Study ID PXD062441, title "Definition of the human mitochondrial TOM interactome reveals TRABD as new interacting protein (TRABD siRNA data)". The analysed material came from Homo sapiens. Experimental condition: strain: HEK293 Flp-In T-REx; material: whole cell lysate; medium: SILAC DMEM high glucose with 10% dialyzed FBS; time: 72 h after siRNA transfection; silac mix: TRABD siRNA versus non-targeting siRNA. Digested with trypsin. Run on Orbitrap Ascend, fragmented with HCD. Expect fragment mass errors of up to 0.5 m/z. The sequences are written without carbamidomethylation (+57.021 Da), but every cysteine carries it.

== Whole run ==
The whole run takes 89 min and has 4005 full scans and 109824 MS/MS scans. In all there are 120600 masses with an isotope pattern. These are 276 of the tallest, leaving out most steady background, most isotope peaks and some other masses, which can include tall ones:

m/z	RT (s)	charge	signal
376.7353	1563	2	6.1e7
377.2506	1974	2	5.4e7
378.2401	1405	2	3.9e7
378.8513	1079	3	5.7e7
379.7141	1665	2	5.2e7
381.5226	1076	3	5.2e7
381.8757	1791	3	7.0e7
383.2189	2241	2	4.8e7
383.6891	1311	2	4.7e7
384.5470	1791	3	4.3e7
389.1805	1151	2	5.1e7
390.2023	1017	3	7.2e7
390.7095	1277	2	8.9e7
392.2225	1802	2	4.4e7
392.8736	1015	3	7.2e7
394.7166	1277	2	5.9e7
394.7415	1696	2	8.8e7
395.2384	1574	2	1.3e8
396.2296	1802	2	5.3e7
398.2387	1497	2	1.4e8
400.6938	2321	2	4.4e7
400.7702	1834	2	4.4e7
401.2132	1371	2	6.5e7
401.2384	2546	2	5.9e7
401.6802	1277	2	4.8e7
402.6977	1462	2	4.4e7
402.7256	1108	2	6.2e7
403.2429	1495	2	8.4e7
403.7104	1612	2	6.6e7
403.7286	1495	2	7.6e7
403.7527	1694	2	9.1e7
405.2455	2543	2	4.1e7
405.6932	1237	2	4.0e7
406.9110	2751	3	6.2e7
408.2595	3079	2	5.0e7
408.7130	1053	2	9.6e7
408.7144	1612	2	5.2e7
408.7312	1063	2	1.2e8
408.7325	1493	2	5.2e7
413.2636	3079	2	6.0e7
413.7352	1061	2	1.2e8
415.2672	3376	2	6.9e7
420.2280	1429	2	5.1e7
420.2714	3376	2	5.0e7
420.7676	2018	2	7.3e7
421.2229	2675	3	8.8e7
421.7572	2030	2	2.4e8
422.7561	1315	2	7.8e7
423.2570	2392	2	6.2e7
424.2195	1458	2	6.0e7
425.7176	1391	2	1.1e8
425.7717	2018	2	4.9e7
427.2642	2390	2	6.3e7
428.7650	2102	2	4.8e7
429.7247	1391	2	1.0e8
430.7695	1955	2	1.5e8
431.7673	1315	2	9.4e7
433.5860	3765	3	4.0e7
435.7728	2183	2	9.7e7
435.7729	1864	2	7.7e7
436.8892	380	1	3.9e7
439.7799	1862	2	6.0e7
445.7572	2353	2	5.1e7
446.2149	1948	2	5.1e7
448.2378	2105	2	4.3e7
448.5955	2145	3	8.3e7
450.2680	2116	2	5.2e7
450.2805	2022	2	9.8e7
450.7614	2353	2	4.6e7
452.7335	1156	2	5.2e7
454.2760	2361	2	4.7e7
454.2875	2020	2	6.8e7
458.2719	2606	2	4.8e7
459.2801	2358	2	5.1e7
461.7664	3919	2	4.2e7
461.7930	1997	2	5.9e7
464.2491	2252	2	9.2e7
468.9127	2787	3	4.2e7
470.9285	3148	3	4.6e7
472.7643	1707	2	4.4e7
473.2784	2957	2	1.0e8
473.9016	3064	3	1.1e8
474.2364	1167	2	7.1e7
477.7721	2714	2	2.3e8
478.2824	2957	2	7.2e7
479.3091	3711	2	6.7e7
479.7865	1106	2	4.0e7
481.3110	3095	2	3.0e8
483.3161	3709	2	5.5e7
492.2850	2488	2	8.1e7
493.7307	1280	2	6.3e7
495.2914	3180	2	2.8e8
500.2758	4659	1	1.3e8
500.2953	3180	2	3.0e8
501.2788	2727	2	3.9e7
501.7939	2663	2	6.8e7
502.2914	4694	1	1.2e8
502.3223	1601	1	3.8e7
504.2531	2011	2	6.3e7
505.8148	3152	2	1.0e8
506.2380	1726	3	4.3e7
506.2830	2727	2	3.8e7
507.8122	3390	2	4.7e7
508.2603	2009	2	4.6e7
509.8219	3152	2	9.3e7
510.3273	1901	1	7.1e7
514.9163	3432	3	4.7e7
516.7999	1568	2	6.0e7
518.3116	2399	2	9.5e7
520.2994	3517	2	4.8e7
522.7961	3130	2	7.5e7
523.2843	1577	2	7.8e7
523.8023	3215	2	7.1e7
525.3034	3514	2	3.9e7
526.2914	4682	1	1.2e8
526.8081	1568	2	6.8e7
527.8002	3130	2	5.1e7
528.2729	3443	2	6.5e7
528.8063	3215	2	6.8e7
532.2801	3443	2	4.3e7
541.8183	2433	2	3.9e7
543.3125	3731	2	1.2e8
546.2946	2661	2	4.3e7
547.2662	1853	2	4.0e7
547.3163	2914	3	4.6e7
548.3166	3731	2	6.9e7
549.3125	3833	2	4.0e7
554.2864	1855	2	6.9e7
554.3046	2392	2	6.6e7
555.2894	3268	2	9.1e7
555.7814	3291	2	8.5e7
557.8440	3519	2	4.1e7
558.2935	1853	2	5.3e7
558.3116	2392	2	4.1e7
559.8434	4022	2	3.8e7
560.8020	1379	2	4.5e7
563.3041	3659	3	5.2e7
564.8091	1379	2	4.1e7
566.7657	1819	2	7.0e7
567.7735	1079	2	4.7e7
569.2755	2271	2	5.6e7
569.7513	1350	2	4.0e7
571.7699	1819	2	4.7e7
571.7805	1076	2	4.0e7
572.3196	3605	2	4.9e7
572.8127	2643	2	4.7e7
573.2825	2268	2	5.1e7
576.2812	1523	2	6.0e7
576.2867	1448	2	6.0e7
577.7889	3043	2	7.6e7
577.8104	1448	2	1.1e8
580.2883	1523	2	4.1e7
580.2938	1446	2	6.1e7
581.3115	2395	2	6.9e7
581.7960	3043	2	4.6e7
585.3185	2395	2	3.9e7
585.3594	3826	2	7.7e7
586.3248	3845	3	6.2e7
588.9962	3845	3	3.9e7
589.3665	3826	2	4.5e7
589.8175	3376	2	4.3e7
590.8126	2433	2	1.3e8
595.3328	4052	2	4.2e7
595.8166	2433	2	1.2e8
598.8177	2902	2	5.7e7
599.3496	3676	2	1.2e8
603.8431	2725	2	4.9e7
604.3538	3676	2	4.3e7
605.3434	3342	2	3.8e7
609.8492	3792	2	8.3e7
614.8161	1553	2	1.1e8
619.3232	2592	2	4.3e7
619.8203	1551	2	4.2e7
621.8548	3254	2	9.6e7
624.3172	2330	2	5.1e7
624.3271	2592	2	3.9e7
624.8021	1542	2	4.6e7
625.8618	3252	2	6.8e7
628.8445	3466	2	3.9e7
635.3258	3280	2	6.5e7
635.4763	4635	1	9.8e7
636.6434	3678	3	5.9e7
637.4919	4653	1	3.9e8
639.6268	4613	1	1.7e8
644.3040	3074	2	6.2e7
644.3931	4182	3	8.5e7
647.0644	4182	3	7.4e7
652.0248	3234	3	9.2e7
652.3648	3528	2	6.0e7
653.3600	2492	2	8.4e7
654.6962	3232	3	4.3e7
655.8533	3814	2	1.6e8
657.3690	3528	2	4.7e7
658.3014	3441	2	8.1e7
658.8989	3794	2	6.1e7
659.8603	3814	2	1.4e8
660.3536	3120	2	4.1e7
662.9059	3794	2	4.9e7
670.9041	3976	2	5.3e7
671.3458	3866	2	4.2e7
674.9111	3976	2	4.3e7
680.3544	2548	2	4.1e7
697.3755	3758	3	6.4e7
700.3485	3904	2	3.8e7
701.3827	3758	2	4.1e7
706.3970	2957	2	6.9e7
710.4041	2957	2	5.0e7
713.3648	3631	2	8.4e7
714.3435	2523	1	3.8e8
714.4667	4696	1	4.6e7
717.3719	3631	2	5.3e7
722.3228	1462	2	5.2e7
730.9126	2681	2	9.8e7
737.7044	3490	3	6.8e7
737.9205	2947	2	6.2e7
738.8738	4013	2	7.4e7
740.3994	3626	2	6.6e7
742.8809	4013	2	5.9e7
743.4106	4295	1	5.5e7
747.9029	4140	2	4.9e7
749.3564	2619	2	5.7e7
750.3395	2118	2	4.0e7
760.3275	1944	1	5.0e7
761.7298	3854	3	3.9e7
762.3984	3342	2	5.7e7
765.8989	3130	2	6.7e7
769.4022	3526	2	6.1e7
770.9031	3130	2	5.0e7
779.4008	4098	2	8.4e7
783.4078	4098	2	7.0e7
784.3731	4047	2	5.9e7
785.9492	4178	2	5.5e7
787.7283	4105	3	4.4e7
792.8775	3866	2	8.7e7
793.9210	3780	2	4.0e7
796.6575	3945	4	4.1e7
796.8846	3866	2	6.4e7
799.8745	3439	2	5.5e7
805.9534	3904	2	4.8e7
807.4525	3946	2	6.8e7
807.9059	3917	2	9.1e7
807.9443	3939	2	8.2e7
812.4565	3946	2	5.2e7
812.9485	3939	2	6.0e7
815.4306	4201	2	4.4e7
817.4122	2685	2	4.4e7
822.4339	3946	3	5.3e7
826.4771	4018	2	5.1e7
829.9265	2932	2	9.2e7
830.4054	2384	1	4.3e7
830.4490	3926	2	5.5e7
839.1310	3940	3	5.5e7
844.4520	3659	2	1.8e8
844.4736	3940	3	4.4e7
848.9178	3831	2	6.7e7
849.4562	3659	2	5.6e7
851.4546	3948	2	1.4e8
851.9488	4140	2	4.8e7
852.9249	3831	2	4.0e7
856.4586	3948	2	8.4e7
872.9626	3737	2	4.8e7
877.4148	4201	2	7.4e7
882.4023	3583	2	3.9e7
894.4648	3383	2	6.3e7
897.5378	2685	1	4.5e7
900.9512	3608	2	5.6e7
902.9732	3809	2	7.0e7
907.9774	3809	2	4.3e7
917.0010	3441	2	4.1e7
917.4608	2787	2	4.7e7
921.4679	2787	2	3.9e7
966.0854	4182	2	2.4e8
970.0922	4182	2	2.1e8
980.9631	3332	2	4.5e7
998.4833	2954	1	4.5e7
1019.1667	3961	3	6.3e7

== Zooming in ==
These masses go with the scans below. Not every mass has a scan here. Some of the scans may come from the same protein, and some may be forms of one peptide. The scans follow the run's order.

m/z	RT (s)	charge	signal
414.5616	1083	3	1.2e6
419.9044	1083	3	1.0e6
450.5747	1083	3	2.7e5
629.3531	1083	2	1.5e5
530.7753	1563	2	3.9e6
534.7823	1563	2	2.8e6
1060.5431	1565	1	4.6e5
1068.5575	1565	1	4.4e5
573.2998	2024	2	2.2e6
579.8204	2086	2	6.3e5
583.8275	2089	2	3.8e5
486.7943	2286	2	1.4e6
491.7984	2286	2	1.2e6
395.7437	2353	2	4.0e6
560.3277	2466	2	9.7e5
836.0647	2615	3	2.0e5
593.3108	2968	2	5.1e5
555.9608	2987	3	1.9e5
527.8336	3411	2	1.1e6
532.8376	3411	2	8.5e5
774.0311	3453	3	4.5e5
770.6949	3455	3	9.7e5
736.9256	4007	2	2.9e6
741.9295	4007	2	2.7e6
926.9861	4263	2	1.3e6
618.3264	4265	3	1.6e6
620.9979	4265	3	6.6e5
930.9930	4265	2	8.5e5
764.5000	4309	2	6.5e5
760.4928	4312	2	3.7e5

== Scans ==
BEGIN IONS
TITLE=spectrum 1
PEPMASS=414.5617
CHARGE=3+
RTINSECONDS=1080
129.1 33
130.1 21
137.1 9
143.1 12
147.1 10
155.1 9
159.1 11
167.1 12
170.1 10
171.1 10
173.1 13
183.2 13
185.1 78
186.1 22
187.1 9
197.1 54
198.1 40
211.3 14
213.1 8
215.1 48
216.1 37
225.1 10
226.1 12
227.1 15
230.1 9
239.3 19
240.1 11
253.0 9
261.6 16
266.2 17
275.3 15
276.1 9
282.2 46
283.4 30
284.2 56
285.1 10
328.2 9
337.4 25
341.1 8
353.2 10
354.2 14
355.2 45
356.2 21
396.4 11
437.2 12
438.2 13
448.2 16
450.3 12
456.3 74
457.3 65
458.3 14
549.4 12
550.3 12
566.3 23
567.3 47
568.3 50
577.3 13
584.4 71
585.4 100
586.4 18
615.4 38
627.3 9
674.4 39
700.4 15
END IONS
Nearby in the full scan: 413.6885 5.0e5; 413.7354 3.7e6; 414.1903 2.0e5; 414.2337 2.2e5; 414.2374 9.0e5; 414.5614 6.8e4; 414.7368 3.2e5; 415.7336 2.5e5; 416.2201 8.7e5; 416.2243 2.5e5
Peptide matches: {"QKPITPETAEK": "99%"}
Peak labels:
m/z 129.1: y1-H2O or b2++
m/z 147.1: y1
m/z 354.2: b3
m/z 448.2: y4
m/z 450.3: b4-NH3
m/z 568.3: b5
m/z 577.3: y5
m/z 674.4: y6

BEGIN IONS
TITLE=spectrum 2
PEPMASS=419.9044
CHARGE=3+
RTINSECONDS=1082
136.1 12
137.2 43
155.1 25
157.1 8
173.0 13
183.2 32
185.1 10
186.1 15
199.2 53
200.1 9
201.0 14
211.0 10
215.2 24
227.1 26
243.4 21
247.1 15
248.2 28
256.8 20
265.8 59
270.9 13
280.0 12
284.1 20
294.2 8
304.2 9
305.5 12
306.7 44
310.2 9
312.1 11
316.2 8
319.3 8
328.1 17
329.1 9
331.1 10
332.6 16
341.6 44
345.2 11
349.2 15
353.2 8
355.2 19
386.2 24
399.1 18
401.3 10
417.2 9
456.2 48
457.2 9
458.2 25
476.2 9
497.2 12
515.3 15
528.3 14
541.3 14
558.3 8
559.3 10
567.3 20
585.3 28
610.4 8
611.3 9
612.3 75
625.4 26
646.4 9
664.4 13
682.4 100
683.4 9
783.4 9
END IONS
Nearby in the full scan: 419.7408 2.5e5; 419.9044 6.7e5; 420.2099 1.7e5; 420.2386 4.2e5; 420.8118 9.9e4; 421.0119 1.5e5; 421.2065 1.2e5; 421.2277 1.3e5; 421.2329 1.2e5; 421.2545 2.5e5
Peptide matches: {"QK[+8.0142]PITPETAEK[+8.0142]": "99%"}
Peak labels:
m/z 137.2: y1-H2O
m/z 155.1: y1
m/z 247.1: b2-H2O
m/z 248.2: b2-NH3
m/z 284.1: y2
m/z 341.6: y6++
m/z 345.2: b3-NH3
m/z 355.2: y3
m/z 456.2: y4
m/z 458.2: b4-NH3
m/z 497.2: y9++
m/z 558.3: b5-H2O
m/z 585.3: y5
m/z 682.4: y6
m/z 683.4: y6 M+1
m/z 783.4: y7

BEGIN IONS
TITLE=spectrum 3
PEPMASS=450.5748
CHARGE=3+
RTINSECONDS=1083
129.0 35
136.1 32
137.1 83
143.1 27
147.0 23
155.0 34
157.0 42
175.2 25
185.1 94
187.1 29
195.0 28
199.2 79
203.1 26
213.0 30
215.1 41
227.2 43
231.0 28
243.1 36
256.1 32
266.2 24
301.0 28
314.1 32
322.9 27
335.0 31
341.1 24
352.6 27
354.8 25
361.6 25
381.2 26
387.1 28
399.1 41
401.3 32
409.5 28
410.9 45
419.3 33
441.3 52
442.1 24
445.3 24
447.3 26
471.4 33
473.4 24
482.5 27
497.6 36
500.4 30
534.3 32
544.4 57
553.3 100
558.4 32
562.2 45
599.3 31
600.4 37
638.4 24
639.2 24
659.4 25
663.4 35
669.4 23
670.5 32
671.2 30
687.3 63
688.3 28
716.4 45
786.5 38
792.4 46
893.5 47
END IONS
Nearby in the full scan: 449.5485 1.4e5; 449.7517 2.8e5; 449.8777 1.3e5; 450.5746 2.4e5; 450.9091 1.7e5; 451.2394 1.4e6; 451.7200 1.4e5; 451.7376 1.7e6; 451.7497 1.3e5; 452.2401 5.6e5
Peptide matches: {"LLETTEEDK[+8.0142]QK[+8.0142]": "99%"}
Peak labels:
m/z 137.1: y1-H2O
m/z 155.0: y1
m/z 199.2: a2
m/z 227.2: b2
m/z 266.2: y2-NH3
m/z 401.3: y3-H2O
m/z 419.3: y3
m/z 447.3: y7++
m/z 534.3: y4 or b9++
m/z 558.4: b5
m/z 562.2: y9++
m/z 663.4: y5
m/z 669.4: b6-H2O
m/z 687.3: b6
m/z 688.3: b6 M+1
m/z 792.4: y6
m/z 893.5: y7

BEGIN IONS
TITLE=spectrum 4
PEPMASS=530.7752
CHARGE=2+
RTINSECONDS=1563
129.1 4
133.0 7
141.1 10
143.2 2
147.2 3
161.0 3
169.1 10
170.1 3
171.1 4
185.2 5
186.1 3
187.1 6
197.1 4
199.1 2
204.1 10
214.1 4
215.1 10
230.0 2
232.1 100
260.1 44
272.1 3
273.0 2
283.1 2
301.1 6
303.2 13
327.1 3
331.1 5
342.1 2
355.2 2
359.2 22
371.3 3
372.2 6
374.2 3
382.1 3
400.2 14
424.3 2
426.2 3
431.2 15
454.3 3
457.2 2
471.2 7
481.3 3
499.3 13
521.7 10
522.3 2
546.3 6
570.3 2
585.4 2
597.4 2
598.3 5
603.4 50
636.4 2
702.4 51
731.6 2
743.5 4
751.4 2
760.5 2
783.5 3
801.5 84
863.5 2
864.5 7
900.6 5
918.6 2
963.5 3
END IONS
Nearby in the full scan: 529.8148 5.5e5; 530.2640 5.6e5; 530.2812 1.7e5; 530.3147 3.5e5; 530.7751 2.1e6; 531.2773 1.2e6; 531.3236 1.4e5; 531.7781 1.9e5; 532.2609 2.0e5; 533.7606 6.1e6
Peptide matches: {"CVVVGDGAVGK": "99%"}
Peak labels:
m/z 129.1: y1-H2O
m/z 133.0: a1
m/z 147.2: y1
m/z 187.1: y2-NH3
m/z 204.1: y2
m/z 232.1: a2
m/z 260.1: b2
m/z 303.2: y3
m/z 331.1: a3
m/z 359.2: b3
m/z 374.2: y4
m/z 431.2: y5
m/z 521.7: p-H2O++
m/z 546.3: y6
m/z 585.4: y7-H2O
m/z 603.4: y7
m/z 702.4: y8
m/z 783.5: y9-H2O
m/z 801.5: y9
m/z 900.6: y10

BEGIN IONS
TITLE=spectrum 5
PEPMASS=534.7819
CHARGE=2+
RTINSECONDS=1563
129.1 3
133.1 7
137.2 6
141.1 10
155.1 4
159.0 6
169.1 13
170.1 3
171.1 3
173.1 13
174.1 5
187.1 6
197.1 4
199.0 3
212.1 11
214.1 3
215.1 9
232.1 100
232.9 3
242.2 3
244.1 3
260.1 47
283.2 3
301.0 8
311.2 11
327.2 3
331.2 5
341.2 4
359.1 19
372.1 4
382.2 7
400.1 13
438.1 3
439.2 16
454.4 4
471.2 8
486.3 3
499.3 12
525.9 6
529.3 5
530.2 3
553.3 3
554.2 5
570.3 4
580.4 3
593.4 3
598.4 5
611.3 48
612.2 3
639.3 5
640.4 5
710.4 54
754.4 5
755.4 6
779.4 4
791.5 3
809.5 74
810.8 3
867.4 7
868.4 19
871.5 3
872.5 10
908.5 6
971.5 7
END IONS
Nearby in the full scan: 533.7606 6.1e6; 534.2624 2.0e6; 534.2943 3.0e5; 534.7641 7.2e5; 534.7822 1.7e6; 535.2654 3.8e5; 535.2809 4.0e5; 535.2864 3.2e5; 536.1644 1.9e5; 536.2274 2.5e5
Relative to scan 4, the neutral mass is about 8.01 Da heavier. Recurring here: that scan's b2 and b3. Moved by the same mass: scan 4's y1 to 155.1, y2 to 212.1, y3 to 311.2, y4 to 382.2, y5 to 439.2.
Peptide matches: {"CVVVGDGAVGK[+8.0142]": "99%"}
Peak labels:
m/z 133.1: a1
m/z 155.1: y1
m/z 212.1: y2
m/z 232.1: a2
m/z 242.2: b2-H2O
m/z 260.1: b2
m/z 311.2: y3
m/z 331.2: a3
m/z 341.2: b3-H2O
m/z 359.1: b3
m/z 382.2: y4
m/z 439.2: y5
m/z 554.2: y6
m/z 611.3: y7
m/z 710.4: y8
m/z 791.5: y9-H2O
m/z 809.5: y9
m/z 908.5: y10

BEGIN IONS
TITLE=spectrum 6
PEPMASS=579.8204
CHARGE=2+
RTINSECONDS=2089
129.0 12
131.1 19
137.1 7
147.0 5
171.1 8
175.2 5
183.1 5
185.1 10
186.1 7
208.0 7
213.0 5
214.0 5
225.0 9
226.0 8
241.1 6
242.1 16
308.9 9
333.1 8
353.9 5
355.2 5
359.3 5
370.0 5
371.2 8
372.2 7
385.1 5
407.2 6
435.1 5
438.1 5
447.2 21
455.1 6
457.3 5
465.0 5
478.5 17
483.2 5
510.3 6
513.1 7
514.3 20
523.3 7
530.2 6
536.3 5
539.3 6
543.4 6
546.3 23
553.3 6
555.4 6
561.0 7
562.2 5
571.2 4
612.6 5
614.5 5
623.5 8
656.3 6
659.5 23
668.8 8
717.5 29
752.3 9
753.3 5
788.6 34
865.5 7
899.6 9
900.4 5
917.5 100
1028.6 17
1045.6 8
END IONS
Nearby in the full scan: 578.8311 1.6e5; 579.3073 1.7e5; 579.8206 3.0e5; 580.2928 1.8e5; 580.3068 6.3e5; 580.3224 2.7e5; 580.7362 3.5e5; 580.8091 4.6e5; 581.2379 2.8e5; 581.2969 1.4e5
Peptide matches: {"LQEEIVNSVK": "99%"}
Peak labels:
m/z 129.0: y1-H2O
m/z 147.0: y1
m/z 225.0: b2-NH3
m/z 242.1: b2
m/z 333.1: y3
m/z 371.2: b3
m/z 447.2: y4
m/z 483.2: b4-NH3
m/z 514.3: y9-H2O++
m/z 523.3: y9++
m/z 546.3: y5
m/z 659.5: y6
m/z 788.6: y7
m/z 899.6: y8-H2O
m/z 917.5: y8
m/z 1028.6: y9-NH3
m/z 1045.6: y9

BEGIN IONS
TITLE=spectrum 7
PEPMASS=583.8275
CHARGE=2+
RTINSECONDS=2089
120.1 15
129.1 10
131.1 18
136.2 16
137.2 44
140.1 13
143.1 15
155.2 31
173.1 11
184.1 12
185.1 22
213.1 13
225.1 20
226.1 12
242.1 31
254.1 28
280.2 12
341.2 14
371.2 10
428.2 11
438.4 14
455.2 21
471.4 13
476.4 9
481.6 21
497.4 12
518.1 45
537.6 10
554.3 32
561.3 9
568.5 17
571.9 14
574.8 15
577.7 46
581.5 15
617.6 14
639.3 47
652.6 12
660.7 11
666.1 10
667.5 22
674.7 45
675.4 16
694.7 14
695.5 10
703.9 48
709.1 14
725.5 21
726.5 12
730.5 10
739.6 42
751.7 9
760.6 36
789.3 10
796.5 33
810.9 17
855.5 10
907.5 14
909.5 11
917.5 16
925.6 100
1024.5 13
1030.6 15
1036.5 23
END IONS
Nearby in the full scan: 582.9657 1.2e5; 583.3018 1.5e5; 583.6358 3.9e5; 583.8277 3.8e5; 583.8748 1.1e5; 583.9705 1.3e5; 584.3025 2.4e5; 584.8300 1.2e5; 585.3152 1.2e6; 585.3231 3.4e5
Against scan 6, this peptide measures about 8.01 Da heavier. Shared peaks include that scan's b2 and b3. Moved by the same mass: that scan's y1 to 155.2, y3 to 341.2, y4 to 455.2, y5 to 554.3, y6 to 667.5.
Peptide matches: {"LQEEIVNSVK[+8.0142]": "99%"}
Peak labels:
m/z 137.2: y1-H2O
m/z 155.2: y1
m/z 225.1: b2-NH3
m/z 242.1: b2
m/z 254.1: y2
m/z 341.2: y3
m/z 371.2: b3
m/z 455.2: y4
m/z 554.3: y5
m/z 574.8: p-H2O++
m/z 667.5: y6
m/z 796.5: y7
m/z 907.5: y8-H2O
m/z 925.6: y8
m/z 1036.5: y9-NH3

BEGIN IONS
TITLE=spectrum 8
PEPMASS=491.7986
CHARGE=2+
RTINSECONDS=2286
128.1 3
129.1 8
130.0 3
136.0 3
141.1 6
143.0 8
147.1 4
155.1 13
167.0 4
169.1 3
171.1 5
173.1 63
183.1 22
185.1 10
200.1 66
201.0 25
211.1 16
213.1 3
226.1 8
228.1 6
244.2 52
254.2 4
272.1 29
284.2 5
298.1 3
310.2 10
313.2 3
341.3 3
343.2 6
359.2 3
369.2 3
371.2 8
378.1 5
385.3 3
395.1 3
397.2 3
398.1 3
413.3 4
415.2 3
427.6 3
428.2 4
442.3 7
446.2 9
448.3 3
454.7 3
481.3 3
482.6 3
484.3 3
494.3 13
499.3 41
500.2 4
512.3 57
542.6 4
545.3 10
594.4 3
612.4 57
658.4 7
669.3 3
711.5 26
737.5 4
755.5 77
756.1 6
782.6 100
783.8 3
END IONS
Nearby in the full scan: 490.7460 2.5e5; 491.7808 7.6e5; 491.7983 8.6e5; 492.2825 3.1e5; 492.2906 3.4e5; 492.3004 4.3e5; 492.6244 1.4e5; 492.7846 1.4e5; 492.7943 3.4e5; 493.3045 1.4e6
Peptide matches: {"TVAVIGGISR[+10.0083]": "99%"}
Peak labels:
m/z 173.1: a2
m/z 183.1: b2-H2O
m/z 185.1: y1
m/z 244.2: a3
m/z 272.1: y2 or b3
m/z 343.2: a4
m/z 371.2: b4
m/z 385.3: y3
m/z 442.3: y4
m/z 481.3: y5-H2O
m/z 484.3: b5
m/z 499.3: y5
m/z 500.2: y5 M+1
m/z 594.4: y6-H2O
m/z 612.4: y6
m/z 711.5: y7 or b8
m/z 782.6: y8

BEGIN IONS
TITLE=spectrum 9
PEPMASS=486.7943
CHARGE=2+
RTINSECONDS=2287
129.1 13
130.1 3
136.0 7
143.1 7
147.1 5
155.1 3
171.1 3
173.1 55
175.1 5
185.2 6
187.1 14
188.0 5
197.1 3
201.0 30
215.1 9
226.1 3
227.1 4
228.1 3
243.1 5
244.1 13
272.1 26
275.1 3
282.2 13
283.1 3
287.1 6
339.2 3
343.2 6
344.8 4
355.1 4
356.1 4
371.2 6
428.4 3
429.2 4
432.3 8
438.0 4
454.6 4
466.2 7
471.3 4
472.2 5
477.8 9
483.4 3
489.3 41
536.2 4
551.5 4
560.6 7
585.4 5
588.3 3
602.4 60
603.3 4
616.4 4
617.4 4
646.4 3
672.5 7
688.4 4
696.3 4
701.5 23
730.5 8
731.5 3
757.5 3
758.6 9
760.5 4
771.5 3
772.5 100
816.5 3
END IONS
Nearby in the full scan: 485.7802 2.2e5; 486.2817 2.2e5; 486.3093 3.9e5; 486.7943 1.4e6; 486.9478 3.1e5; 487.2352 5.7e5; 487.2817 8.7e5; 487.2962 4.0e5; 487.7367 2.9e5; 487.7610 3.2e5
Compared with scan 8, the neutral mass is about 10.01 Da lighter. Recurring here: that scan's b4. Shifted by that mass: scan 8's y1 to 175.1, y4 to 432.3, y5 to 489.3, y6 to 602.4, y8 to 772.5.
Peptide matches: {"TVAVIGGISR": "99%"}
Peak labels:
m/z 173.1: a2
m/z 175.1: y1
m/z 201.0: b2
m/z 244.1: a3 or y2-H2O
m/z 272.1: b3
m/z 371.2: b4
m/z 432.3: y4
m/z 471.3: y5-H2O
m/z 477.8: p-H2O++
m/z 489.3: y5
m/z 585.4: y6-NH3
m/z 602.4: y6
m/z 603.3: y6 M+1
m/z 701.5: y7
m/z 772.5: y8

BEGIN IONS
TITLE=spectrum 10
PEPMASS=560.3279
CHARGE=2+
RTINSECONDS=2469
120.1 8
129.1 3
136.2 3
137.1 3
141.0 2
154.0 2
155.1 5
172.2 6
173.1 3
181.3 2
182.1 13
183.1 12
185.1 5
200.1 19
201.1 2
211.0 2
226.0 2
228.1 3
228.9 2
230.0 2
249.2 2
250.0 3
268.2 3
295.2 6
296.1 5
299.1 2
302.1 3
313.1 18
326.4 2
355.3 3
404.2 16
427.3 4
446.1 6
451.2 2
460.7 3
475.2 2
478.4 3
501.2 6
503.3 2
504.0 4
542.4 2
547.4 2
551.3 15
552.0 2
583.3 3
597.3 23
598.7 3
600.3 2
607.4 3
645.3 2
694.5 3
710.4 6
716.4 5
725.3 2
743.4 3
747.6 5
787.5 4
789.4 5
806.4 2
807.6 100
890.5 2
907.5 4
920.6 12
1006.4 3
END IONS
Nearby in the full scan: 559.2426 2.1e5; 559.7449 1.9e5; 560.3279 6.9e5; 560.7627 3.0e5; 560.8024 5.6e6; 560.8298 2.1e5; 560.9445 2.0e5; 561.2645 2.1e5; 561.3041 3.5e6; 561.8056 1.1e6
Peptide matches: {"QAIPIGLQNR[+10.0083]": "99%"}
Peak labels:
m/z 172.2: a2
m/z 182.1: b2-H2O
m/z 185.1: y1
m/z 200.1: b2
m/z 295.2: b3-H2O
m/z 313.1: b3
m/z 404.2: y7++
m/z 427.3: y3
m/z 551.3: p-H2O++
m/z 597.3: y5
m/z 710.4: y6
m/z 789.4: y7-H2O
m/z 807.6: y7
m/z 907.5: a9
m/z 920.6: y8

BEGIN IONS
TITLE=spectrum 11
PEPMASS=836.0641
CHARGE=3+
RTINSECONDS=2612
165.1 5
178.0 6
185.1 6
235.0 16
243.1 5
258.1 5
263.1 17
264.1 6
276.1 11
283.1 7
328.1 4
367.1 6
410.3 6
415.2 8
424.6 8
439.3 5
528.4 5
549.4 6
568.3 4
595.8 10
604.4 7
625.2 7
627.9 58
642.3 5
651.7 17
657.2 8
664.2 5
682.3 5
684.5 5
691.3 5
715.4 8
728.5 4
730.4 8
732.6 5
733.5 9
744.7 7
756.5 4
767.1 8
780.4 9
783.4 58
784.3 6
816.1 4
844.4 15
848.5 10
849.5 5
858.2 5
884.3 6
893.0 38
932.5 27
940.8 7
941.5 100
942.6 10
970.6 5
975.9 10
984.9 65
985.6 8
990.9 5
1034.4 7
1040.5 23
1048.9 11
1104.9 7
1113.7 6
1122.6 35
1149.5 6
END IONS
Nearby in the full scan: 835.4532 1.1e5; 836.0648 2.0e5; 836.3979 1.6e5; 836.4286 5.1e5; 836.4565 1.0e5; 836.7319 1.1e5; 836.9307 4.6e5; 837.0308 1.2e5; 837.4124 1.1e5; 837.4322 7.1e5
Peptide matches: {"VYFQSPPGAAGEGPGGADDEGPVR[+10.0083]R[+10.0083]": "99%"}
Peak labels:
m/z 185.1: y1
m/z 235.0: a2
m/z 263.1: b2
m/z 424.6: y7++
m/z 595.8: y19+++
m/z 604.4: y5
m/z 625.2: b5
m/z 627.9: y20+++
m/z 651.7: y13++ or y21-NH3+++
m/z 715.4: y6-H2O
m/z 733.5: y6
m/z 780.4: y16++
m/z 816.1: y17++
m/z 844.4: y18++
m/z 848.5: y7
m/z 849.5: y7 M+1
m/z 893.0: y19++
m/z 932.5: y20-H2O++
m/z 941.5: y20++
m/z 984.9: y21++
m/z 1034.4: y9
m/z 1040.5: y22-NH3++ or y22-H2O++
m/z 1048.9: y22++
m/z 1122.6: y23++

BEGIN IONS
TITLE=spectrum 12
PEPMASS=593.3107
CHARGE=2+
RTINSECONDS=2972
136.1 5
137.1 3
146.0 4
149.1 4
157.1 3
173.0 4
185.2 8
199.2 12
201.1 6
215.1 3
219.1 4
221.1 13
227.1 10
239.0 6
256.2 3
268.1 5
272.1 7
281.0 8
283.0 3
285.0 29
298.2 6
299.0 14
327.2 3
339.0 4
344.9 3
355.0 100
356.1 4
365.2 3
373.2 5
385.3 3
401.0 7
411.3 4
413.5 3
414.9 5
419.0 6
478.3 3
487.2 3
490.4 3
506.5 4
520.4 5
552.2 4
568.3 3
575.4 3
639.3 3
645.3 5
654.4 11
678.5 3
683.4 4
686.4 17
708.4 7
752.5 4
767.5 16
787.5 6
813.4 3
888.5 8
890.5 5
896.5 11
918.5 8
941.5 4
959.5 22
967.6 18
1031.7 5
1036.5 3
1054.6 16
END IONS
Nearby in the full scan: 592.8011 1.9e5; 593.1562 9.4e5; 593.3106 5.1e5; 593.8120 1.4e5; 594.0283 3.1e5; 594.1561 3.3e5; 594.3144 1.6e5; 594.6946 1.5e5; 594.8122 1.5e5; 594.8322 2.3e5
Peptide matches: {"MSAEINEIIR[+10.0083]": "99%"}
Peak labels:
m/z 185.2: y1
m/z 201.1: b2-H2O
m/z 219.1: b2
m/z 272.1: b3-H2O
m/z 298.2: y2
m/z 411.3: y3
m/z 654.4: y5
m/z 767.5: y6
m/z 888.5: b8
m/z 896.5: y7
m/z 967.6: y8
m/z 1036.5: y9-H2O
m/z 1054.6: y9

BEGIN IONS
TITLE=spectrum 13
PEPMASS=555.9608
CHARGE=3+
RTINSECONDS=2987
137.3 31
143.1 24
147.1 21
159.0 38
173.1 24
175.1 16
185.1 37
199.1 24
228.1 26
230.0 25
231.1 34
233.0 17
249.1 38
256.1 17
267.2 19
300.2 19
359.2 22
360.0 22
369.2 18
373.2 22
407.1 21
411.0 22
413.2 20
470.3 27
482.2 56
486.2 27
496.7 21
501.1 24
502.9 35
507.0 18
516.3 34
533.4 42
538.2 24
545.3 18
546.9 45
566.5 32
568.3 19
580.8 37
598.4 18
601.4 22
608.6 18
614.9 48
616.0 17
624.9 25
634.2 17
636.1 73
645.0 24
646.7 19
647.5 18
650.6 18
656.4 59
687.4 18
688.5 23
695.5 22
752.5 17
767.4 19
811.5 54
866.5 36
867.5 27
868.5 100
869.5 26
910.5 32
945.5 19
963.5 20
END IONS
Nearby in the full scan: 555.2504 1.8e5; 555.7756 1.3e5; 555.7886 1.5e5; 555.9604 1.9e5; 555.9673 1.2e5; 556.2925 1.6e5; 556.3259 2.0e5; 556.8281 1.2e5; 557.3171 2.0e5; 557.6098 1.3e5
Peptide matches: {"EFTQGVK[+8.0142]PDWTIAR[+10.0083]": "99%"}
Peak labels:
m/z 159.0: imm. W
m/z 185.1: y1
m/z 249.1: a2
m/z 256.1: y2
m/z 369.2: y3
m/z 470.3: y4
m/z 502.9: y8++
m/z 545.3: b5-H2O
m/z 580.8: y10++
m/z 645.0: y11++
m/z 656.4: y5
m/z 695.5: y12++
m/z 868.5: y7
m/z 869.5: y7 M+1

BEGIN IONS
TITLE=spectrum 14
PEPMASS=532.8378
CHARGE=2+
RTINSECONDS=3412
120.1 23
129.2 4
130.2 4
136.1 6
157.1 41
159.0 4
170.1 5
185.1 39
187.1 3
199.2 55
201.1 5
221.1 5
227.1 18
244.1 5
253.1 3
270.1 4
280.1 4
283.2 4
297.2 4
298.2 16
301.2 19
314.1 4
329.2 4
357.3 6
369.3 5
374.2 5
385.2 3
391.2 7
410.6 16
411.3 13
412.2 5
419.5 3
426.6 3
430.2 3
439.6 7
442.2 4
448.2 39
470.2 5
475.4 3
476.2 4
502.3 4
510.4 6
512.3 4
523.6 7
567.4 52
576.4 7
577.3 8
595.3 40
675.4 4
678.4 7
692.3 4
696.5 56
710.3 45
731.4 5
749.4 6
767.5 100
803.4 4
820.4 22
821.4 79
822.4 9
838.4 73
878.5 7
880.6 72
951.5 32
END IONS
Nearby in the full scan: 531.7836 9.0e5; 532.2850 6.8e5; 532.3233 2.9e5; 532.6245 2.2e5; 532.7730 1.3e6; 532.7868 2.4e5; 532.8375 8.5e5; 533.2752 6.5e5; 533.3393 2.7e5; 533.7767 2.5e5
Peptide matches: {"ALLAEGVILR[+10.0083]": "98%"}
Peak labels:
m/z 157.1: a2
m/z 185.1: y1 or b2
m/z 298.2: y2 or b3
m/z 369.3: b4
m/z 411.3: y3
m/z 412.2: y3 M+1
m/z 510.4: y4
m/z 567.4: y5
m/z 678.4: y6-H2O
m/z 696.5: y6
m/z 767.5: y7
m/z 880.6: y8

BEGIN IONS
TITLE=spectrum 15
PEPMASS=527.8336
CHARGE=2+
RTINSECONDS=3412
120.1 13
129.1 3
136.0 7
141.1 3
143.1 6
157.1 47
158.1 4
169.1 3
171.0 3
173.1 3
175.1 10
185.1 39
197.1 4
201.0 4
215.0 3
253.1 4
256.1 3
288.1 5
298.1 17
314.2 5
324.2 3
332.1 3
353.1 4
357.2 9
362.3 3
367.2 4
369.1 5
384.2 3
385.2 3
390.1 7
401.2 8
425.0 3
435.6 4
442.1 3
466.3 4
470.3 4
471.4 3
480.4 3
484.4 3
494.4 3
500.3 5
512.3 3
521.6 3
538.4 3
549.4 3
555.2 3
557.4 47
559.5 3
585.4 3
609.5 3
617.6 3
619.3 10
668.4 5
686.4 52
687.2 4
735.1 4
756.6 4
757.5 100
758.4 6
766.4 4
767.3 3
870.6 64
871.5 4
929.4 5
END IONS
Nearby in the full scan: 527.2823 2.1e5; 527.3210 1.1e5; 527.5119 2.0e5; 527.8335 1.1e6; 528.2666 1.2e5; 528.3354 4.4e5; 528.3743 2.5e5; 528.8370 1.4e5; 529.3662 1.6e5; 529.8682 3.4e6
Relative to scan 14, this peptide measures about 10.01 Da lighter. The peaks in common include that scan's b4. Shifted by that mass: scan 14's y3 to 401.2, y4 to 500.3, y5 to 557.4, y6 to 686.4, y7 to 757.5.
Peptide matches: {"ALLAEGVILR": "99%"}
Peak labels:
m/z 157.1: a2
m/z 175.1: y1
m/z 185.1: b2
m/z 288.1: y2
m/z 298.1: b3
m/z 369.1: b4
m/z 384.2: y3-NH3
m/z 401.2: y3
m/z 500.3: y4
m/z 555.2: b6
m/z 557.4: y5
m/z 668.4: y6-H2O
m/z 686.4: y6
m/z 757.5: y7
m/z 758.4: y7 M+1
m/z 870.6: y8
m/z 871.5: y8 M+1

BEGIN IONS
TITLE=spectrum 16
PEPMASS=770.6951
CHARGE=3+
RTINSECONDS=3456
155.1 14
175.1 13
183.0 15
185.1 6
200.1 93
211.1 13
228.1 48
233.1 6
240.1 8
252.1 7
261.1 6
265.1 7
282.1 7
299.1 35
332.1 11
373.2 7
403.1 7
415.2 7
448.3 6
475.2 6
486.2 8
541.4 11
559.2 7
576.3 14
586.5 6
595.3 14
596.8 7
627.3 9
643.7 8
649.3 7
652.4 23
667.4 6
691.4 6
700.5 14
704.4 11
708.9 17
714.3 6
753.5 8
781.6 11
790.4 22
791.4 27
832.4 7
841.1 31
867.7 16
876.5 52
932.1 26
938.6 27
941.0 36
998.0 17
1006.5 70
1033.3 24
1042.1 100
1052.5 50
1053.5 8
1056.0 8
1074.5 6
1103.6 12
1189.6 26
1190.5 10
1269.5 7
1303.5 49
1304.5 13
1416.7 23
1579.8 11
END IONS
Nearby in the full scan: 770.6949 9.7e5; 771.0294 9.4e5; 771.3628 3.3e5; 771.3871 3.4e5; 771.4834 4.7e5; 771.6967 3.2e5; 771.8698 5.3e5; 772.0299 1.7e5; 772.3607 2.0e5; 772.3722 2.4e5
Peptide matches: {"NLAMEATYINHNFSQQCLR": "99%"}
Peak labels:
m/z 175.1: y1
m/z 200.1: a2
m/z 211.1: b2-NH3
m/z 228.1: b2
m/z 282.1: b3-NH3
m/z 299.1: b3
m/z 448.3: y3
m/z 576.3: y4
m/z 586.5: y9-H2O++
m/z 595.3: y9++
m/z 652.4: y10++
m/z 704.4: y5
m/z 708.9: y11++
m/z 714.3: b7-NH3
m/z 790.4: y12++
m/z 791.4: y6
m/z 841.1: y13++
m/z 867.7: y14-H2O++ or b15++
m/z 876.5: y14++
m/z 932.1: b16++ or y15-H2O++
m/z 938.6: y7
m/z 941.0: y15++
m/z 1006.5: y16++
m/z 1042.1: y17++
m/z 1052.5: y8
m/z 1053.5: y8 M+1
m/z 1103.6: b10-H2O
m/z 1189.6: y9
m/z 1190.5: y9 M+1
m/z 1303.5: y10
m/z 1304.5: y10 M+1
m/z 1416.7: y11
m/z 1579.8: y12

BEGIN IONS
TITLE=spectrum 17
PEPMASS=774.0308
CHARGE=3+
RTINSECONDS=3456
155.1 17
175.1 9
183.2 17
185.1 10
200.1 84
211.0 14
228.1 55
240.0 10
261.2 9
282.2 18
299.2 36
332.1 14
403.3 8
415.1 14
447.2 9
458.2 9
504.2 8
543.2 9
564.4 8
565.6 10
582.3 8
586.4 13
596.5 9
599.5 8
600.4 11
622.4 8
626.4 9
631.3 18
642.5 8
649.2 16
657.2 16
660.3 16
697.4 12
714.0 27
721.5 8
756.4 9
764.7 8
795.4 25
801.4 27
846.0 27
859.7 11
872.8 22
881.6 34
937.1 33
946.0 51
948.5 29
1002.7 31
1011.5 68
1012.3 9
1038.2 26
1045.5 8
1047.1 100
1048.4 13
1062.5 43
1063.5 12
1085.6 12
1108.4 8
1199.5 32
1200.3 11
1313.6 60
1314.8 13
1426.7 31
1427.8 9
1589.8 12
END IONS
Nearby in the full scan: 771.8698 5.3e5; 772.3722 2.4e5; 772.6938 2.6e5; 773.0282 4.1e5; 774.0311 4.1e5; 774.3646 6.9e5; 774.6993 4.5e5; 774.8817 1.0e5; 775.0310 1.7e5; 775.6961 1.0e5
Relative to scan 16, this peptide measures about 10.01 Da heavier. The peaks in common include that scan's b2 and b3. Moved by the same mass: scan 16's y1 to 185.1, y3 to 458.2, y4 to 586.4, y6 to 801.4, y7 to 948.5.
Peptide matches: {"NLAMEATYINHNFSQQCLR[+10.0083]": "99%"}
Peak labels:
m/z 185.1: y1
m/z 200.1: a2
m/z 228.1: b2
m/z 282.2: b3-NH3
m/z 299.2: b3
m/z 458.2: y3
m/z 504.2: b9++
m/z 564.4: y13+++
m/z 586.4: y4
m/z 600.4: y9++
m/z 631.3: y15+++
m/z 657.2: y10++
m/z 697.4: y5-NH3
m/z 714.0: y11++
m/z 801.4: y6
m/z 846.0: y13++
m/z 881.6: y14++
m/z 937.1: y15-H2O++
m/z 946.0: y15++
m/z 948.5: y7
m/z 1011.5: y16++
m/z 1038.2: y17-H2O++
m/z 1045.5: y8-NH3
m/z 1047.1: y17++
m/z 1062.5: y8
m/z 1063.5: y8 M+1
m/z 1199.5: y9
m/z 1313.6: y10
m/z 1314.8: y10 M+1
m/z 1426.7: y11
m/z 1427.8: y11 M+1
m/z 1589.8: y12

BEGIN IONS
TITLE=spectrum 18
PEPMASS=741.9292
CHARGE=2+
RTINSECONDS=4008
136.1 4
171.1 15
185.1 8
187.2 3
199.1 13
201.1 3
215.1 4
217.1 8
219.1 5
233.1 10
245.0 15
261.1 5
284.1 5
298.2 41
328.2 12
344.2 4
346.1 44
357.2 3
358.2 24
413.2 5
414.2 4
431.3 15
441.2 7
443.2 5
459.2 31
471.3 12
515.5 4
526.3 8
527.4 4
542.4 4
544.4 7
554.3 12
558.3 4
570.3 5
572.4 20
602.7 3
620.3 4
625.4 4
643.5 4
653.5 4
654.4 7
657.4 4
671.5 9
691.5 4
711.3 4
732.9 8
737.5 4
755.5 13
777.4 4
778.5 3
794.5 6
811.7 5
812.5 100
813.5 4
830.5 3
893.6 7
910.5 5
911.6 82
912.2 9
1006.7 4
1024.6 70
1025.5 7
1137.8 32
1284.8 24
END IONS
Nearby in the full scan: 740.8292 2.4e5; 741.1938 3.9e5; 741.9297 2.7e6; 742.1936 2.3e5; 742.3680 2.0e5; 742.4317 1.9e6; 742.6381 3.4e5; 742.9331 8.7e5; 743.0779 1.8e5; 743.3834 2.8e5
Peptide matches: {"TPFLLVGTQIDLR[+10.0083]": "99%"}
Peak labels:
m/z 171.1: a2
m/z 185.1: y1
m/z 199.1: b2
m/z 298.2: y2
m/z 328.2: b3-H2O
m/z 346.1: b3
m/z 413.2: y3
m/z 431.3: a4
m/z 441.2: b4-H2O
m/z 459.2: b4
m/z 526.3: y4
m/z 527.4: y4 M+1
m/z 544.4: a5
m/z 554.3: b5-H2O
m/z 572.4: b5
m/z 653.5: b6-H2O
m/z 654.4: y5
m/z 671.5: b6
m/z 691.5: y12++
m/z 737.5: y6-H2O
m/z 755.5: y6
m/z 794.5: y7-H2O
m/z 812.5: y7
m/z 813.5: y7 M+1
m/z 893.6: y8-H2O
m/z 911.6: y8
m/z 1006.7: y9-H2O
m/z 1024.6: y9
m/z 1025.5: y9 M+1
m/z 1137.8: y10
m/z 1284.8: y11

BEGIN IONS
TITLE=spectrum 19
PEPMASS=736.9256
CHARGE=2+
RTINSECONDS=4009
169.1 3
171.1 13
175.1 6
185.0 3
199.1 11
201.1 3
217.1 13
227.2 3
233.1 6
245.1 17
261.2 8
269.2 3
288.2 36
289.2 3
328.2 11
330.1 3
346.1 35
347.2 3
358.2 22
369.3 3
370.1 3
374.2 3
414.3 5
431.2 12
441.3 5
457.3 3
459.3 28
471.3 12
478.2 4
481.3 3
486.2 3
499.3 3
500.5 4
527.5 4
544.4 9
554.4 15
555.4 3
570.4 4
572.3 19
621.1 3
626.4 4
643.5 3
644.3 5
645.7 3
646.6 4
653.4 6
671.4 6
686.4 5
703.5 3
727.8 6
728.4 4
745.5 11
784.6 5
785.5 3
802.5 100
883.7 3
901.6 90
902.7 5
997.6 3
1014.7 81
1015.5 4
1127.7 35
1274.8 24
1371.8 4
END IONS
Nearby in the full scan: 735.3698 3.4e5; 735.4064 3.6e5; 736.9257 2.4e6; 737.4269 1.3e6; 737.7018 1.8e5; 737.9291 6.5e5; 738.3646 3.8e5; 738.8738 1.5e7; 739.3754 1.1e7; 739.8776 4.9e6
Compared with scan 18, this peptide measures about 10.01 Da lighter. The peaks in common include scan 18's b2, b3, b4, b5 and b6. Shifted by that mass: scan 18's y1 to 175.1, y2 to 288.2, y5 to 644.3, y6 to 745.5, y7 to 802.5.
Peptide matches: {"TPFLLVGTQIDLR": "99%"}
Peak labels:
m/z 171.1: a2
m/z 175.1: y1
m/z 199.1: b2
m/z 288.2: y2
m/z 328.2: b3-H2O
m/z 346.1: b3
m/z 431.2: a4
m/z 441.3: b4-H2O
m/z 459.3: b4
m/z 499.3: y4-NH3
m/z 544.4: a5
m/z 554.4: b5-H2O
m/z 555.4: b5-H2O M+1
m/z 572.3: b5
m/z 626.4: y5-H2O
m/z 643.5: a6
m/z 644.3: y5
m/z 653.4: b6-H2O
m/z 671.4: b6
m/z 686.4: y12++
m/z 745.5: y6
m/z 784.6: y7-H2O
m/z 802.5: y7
m/z 901.6: y8
m/z 902.7: y8 M+1
m/z 997.6: y9-NH3
m/z 1014.7: y9
m/z 1015.5: y9 M+1
m/z 1127.7: y10
m/z 1274.8: y11
m/z 1371.8: y12

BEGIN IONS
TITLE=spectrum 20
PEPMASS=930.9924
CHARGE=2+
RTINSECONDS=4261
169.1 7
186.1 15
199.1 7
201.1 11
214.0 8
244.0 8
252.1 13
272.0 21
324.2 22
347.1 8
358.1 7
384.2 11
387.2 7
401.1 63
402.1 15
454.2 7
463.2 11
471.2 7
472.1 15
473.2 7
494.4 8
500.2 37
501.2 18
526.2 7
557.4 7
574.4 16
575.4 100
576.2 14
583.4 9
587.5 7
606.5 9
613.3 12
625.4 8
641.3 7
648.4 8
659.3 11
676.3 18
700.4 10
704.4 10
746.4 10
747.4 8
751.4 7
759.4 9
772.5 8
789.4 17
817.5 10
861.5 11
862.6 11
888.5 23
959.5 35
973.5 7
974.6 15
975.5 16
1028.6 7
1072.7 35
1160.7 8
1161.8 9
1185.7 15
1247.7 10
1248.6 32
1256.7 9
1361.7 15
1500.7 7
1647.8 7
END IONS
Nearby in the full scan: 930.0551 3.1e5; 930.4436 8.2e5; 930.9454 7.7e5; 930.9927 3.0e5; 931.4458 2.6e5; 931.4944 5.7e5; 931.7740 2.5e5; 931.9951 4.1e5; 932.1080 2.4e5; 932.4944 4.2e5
Peptide matches: {"NVFDEAILAALEPPEPK[+8.0142]": "99%"}
Peak labels:
m/z 186.1: a2
m/z 214.0: b2
m/z 252.1: y2
m/z 471.2: y9-H2O++
m/z 557.4: y5-H2O
m/z 575.4: y5
m/z 576.2: y5 M+1
m/z 587.5: b5-H2O
m/z 648.4: a6
m/z 659.3: b6-NH3
m/z 676.3: b6
m/z 704.4: y6
m/z 751.4: y14++
m/z 789.4: b7
m/z 817.5: y7
m/z 888.5: y8
m/z 959.5: y9
m/z 973.5: b9
m/z 1072.7: y10
m/z 1185.7: y11
m/z 1256.7: y12
m/z 1500.7: y14
m/z 1647.8: y15

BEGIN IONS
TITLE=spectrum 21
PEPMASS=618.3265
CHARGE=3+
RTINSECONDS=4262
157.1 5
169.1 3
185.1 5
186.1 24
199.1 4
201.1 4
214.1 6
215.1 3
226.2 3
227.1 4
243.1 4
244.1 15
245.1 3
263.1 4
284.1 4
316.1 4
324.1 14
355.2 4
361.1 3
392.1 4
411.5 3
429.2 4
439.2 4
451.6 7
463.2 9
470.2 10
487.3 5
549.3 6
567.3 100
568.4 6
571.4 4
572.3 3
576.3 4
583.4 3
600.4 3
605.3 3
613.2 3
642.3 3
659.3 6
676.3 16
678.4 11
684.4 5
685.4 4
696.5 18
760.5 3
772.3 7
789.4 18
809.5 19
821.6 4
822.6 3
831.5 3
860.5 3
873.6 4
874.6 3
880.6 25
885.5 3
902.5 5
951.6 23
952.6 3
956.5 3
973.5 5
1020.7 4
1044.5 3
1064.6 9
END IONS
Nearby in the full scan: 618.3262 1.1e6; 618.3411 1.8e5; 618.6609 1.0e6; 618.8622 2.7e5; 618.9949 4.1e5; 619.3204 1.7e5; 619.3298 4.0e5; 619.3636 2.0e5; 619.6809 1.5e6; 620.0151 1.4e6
Against scan 20, this peptide measures about 8.01 Da lighter. The peaks in common include that scan's b2, b6, b7 and b9. Moved by the same mass: that scan's y2 to 244.1, y5 to 567.3, y6 to 696.5, y7 to 809.5, y8 to 880.6.
Peptide matches: {"NVFDEAILAALEPPEPK": "99%"}
Peak labels:
m/z 186.1: a2
m/z 214.1: b2
m/z 226.2: y2-H2O
m/z 244.1: y2
m/z 361.1: b3
m/z 470.2: y4
m/z 487.3: b9++
m/z 549.3: y5-H2O
m/z 567.3: y5
m/z 568.4: y5 M+1
m/z 605.3: b5
m/z 659.3: b6-NH3
m/z 676.3: b6
m/z 678.4: y6-H2O
m/z 696.5: y6
m/z 789.4: b7
m/z 809.5: y7
m/z 880.6: y8
m/z 885.5: b8-NH3
m/z 902.5: b8
m/z 951.6: y9
m/z 952.6: y9 M+1
m/z 956.5: b9-NH3
m/z 973.5: b9
m/z 1044.5: b10
m/z 1064.6: y10

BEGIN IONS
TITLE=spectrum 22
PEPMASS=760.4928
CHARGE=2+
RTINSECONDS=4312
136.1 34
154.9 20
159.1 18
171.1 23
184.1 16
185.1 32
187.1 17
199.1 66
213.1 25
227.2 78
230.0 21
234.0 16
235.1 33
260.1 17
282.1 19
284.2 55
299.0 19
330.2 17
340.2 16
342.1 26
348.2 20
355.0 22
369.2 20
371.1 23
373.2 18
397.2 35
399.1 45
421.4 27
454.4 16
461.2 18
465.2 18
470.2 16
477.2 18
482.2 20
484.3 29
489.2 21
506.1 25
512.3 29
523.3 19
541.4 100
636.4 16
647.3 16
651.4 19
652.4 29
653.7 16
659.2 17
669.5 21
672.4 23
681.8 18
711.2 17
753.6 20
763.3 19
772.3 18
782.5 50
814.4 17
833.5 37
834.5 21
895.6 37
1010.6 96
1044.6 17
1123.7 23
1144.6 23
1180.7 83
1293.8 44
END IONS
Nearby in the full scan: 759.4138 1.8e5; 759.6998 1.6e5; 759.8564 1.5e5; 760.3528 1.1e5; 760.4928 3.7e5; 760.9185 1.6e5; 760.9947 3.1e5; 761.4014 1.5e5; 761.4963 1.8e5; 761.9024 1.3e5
Peptide matches: {"LLLGIDILQPAIIK": "99%"}
Peak labels:
m/z 199.1: a2
m/z 227.2: b2
m/z 260.1: y2
m/z 340.2: b3
m/z 369.2: a4
m/z 373.2: y3
m/z 397.2: b4
m/z 506.1: y9++
m/z 523.3: y5-H2O
m/z 541.4: y5
m/z 651.4: y6-H2O
m/z 652.4: y6-NH3
m/z 669.5: y6
m/z 782.5: y7
m/z 833.5: b8-H2O
m/z 834.5: b8-H2O M+1
m/z 895.6: y8
m/z 1010.6: y9
m/z 1123.7: y10
m/z 1180.7: y11
m/z 1293.8: y12

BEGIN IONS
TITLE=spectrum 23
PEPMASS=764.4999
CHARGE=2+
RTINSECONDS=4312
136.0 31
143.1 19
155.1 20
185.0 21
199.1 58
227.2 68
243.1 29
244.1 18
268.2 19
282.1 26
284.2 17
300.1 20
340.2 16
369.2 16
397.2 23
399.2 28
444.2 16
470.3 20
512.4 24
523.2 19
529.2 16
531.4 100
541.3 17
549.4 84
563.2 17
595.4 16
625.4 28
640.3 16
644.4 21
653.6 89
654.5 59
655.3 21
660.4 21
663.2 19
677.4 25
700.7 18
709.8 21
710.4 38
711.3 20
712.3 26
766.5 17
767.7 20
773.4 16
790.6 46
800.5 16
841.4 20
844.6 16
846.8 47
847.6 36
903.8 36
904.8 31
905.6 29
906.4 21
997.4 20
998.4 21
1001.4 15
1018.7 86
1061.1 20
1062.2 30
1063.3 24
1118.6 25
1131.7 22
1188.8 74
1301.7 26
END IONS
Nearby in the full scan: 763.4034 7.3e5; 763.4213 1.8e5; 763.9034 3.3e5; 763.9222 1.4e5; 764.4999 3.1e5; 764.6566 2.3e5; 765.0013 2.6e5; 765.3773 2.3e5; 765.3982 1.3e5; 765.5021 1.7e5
Relative to scan 22, this peptide measures about 8.01 Da heavier. The peaks in common include scan 22's b2, b3 and b4. Moved by the same mass: scan 22's y2 to 268.2, y5 to 549.4, y6 to 677.4, y7 to 790.6, y8 to 903.8.
Peptide matches: {"LLLGIDILQPAIIK[+8.0142]": "99%"}
Peak labels:
m/z 155.1: y1
m/z 199.1: a2
m/z 227.2: b2
m/z 268.2: y2
m/z 340.2: b3
m/z 369.2: a4
m/z 397.2: b4
m/z 531.4: y5-H2O
m/z 549.4: y5
m/z 625.4: b6
m/z 660.4: y6-NH3
m/z 677.4: y6
m/z 790.6: y7
m/z 903.8: y8
m/z 1018.7: y9
m/z 1131.7: y10
m/z 1188.8: y11
m/z 1301.7: y12

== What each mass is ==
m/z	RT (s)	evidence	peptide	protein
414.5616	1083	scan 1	QKPITPETAEK	CDC42
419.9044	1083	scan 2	QK[+8.0142]PITPETAEK[+8.0142]	CDC42
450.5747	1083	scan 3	LLETTEEDK[+8.0142]QK[+8.0142]	TRMT10C
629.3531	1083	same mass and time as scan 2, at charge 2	QK[+8.0142]PITPETAEK[+8.0142]	CDC42
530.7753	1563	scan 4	CVVVGDGAVGK	CDC42 (or a close relative)
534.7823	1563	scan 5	CVVVGDGAVGK[+8.0142]	CDC42 (or a close relative)
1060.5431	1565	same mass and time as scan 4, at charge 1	CVVVGDGAVGK	CDC42 (or a close relative)
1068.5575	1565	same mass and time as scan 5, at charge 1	CVVVGDGAVGK[+8.0142]	CDC42 (or a close relative)
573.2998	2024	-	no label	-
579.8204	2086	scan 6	LQEEIVNSVK	ABCB7
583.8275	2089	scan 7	LQEEIVNSVK[+8.0142]	ABCB7
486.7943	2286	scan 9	TVAVIGGISR	DDX23
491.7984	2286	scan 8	TVAVIGGISR[+10.0083]	DDX23
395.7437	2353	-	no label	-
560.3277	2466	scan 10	QAIPIGLQNR[+10.0083]	DDX23
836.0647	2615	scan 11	VYFQSPPGAAGEGPGGADDEGPVR[+10.0083]R[+10.0083]	PPP1R14B
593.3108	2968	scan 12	MSAEINEIIR[+10.0083]	VCL
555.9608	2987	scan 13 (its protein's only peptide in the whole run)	EFTQGVK[+8.0142]PDWTIAR[+10.0083]	MAIP1 (rests on one peptide)
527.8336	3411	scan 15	ALLAEGVILR	MRPS23
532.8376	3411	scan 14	ALLAEGVILR[+10.0083]	MRPS23
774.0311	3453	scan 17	NLAMEATYINHNFSQQCLR[+10.0083]	EIF3D
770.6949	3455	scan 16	NLAMEATYINHNFSQQCLR	EIF3D
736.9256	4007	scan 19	TPFLLVGTQIDLR	CDC42
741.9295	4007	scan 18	TPFLLVGTQIDLR[+10.0083]	CDC42
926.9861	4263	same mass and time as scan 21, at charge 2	NVFDEAILAALEPPEPK	CDC42
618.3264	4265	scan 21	NVFDEAILAALEPPEPK	CDC42
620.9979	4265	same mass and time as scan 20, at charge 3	NVFDEAILAALEPPEPK[+8.0142]	CDC42
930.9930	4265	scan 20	NVFDEAILAALEPPEPK[+8.0142]	CDC42
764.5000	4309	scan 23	LLLGIDILQPAIIK[+8.0142]	FANCD2
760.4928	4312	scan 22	LLLGIDILQPAIIK	FANCD2

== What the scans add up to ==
- Scans 1, 2, 4, 5, 18, 19, 20 and 21: 4 peptides of Cell division control protein 42 homolog (CDC42, P60953). These scans cover residues 6-16, 108-120, 134-144 and 167-183 of its 191 residues. 1 of the peptides could also come from a close relative.
- Scans 8, 9 and 10: 2 peptides of Probable ATP-dependent RNA helicase DDX23 (DDX23, Q9BUQ8). These scans cover residues 420-429 and 499-508 of its 820 residues.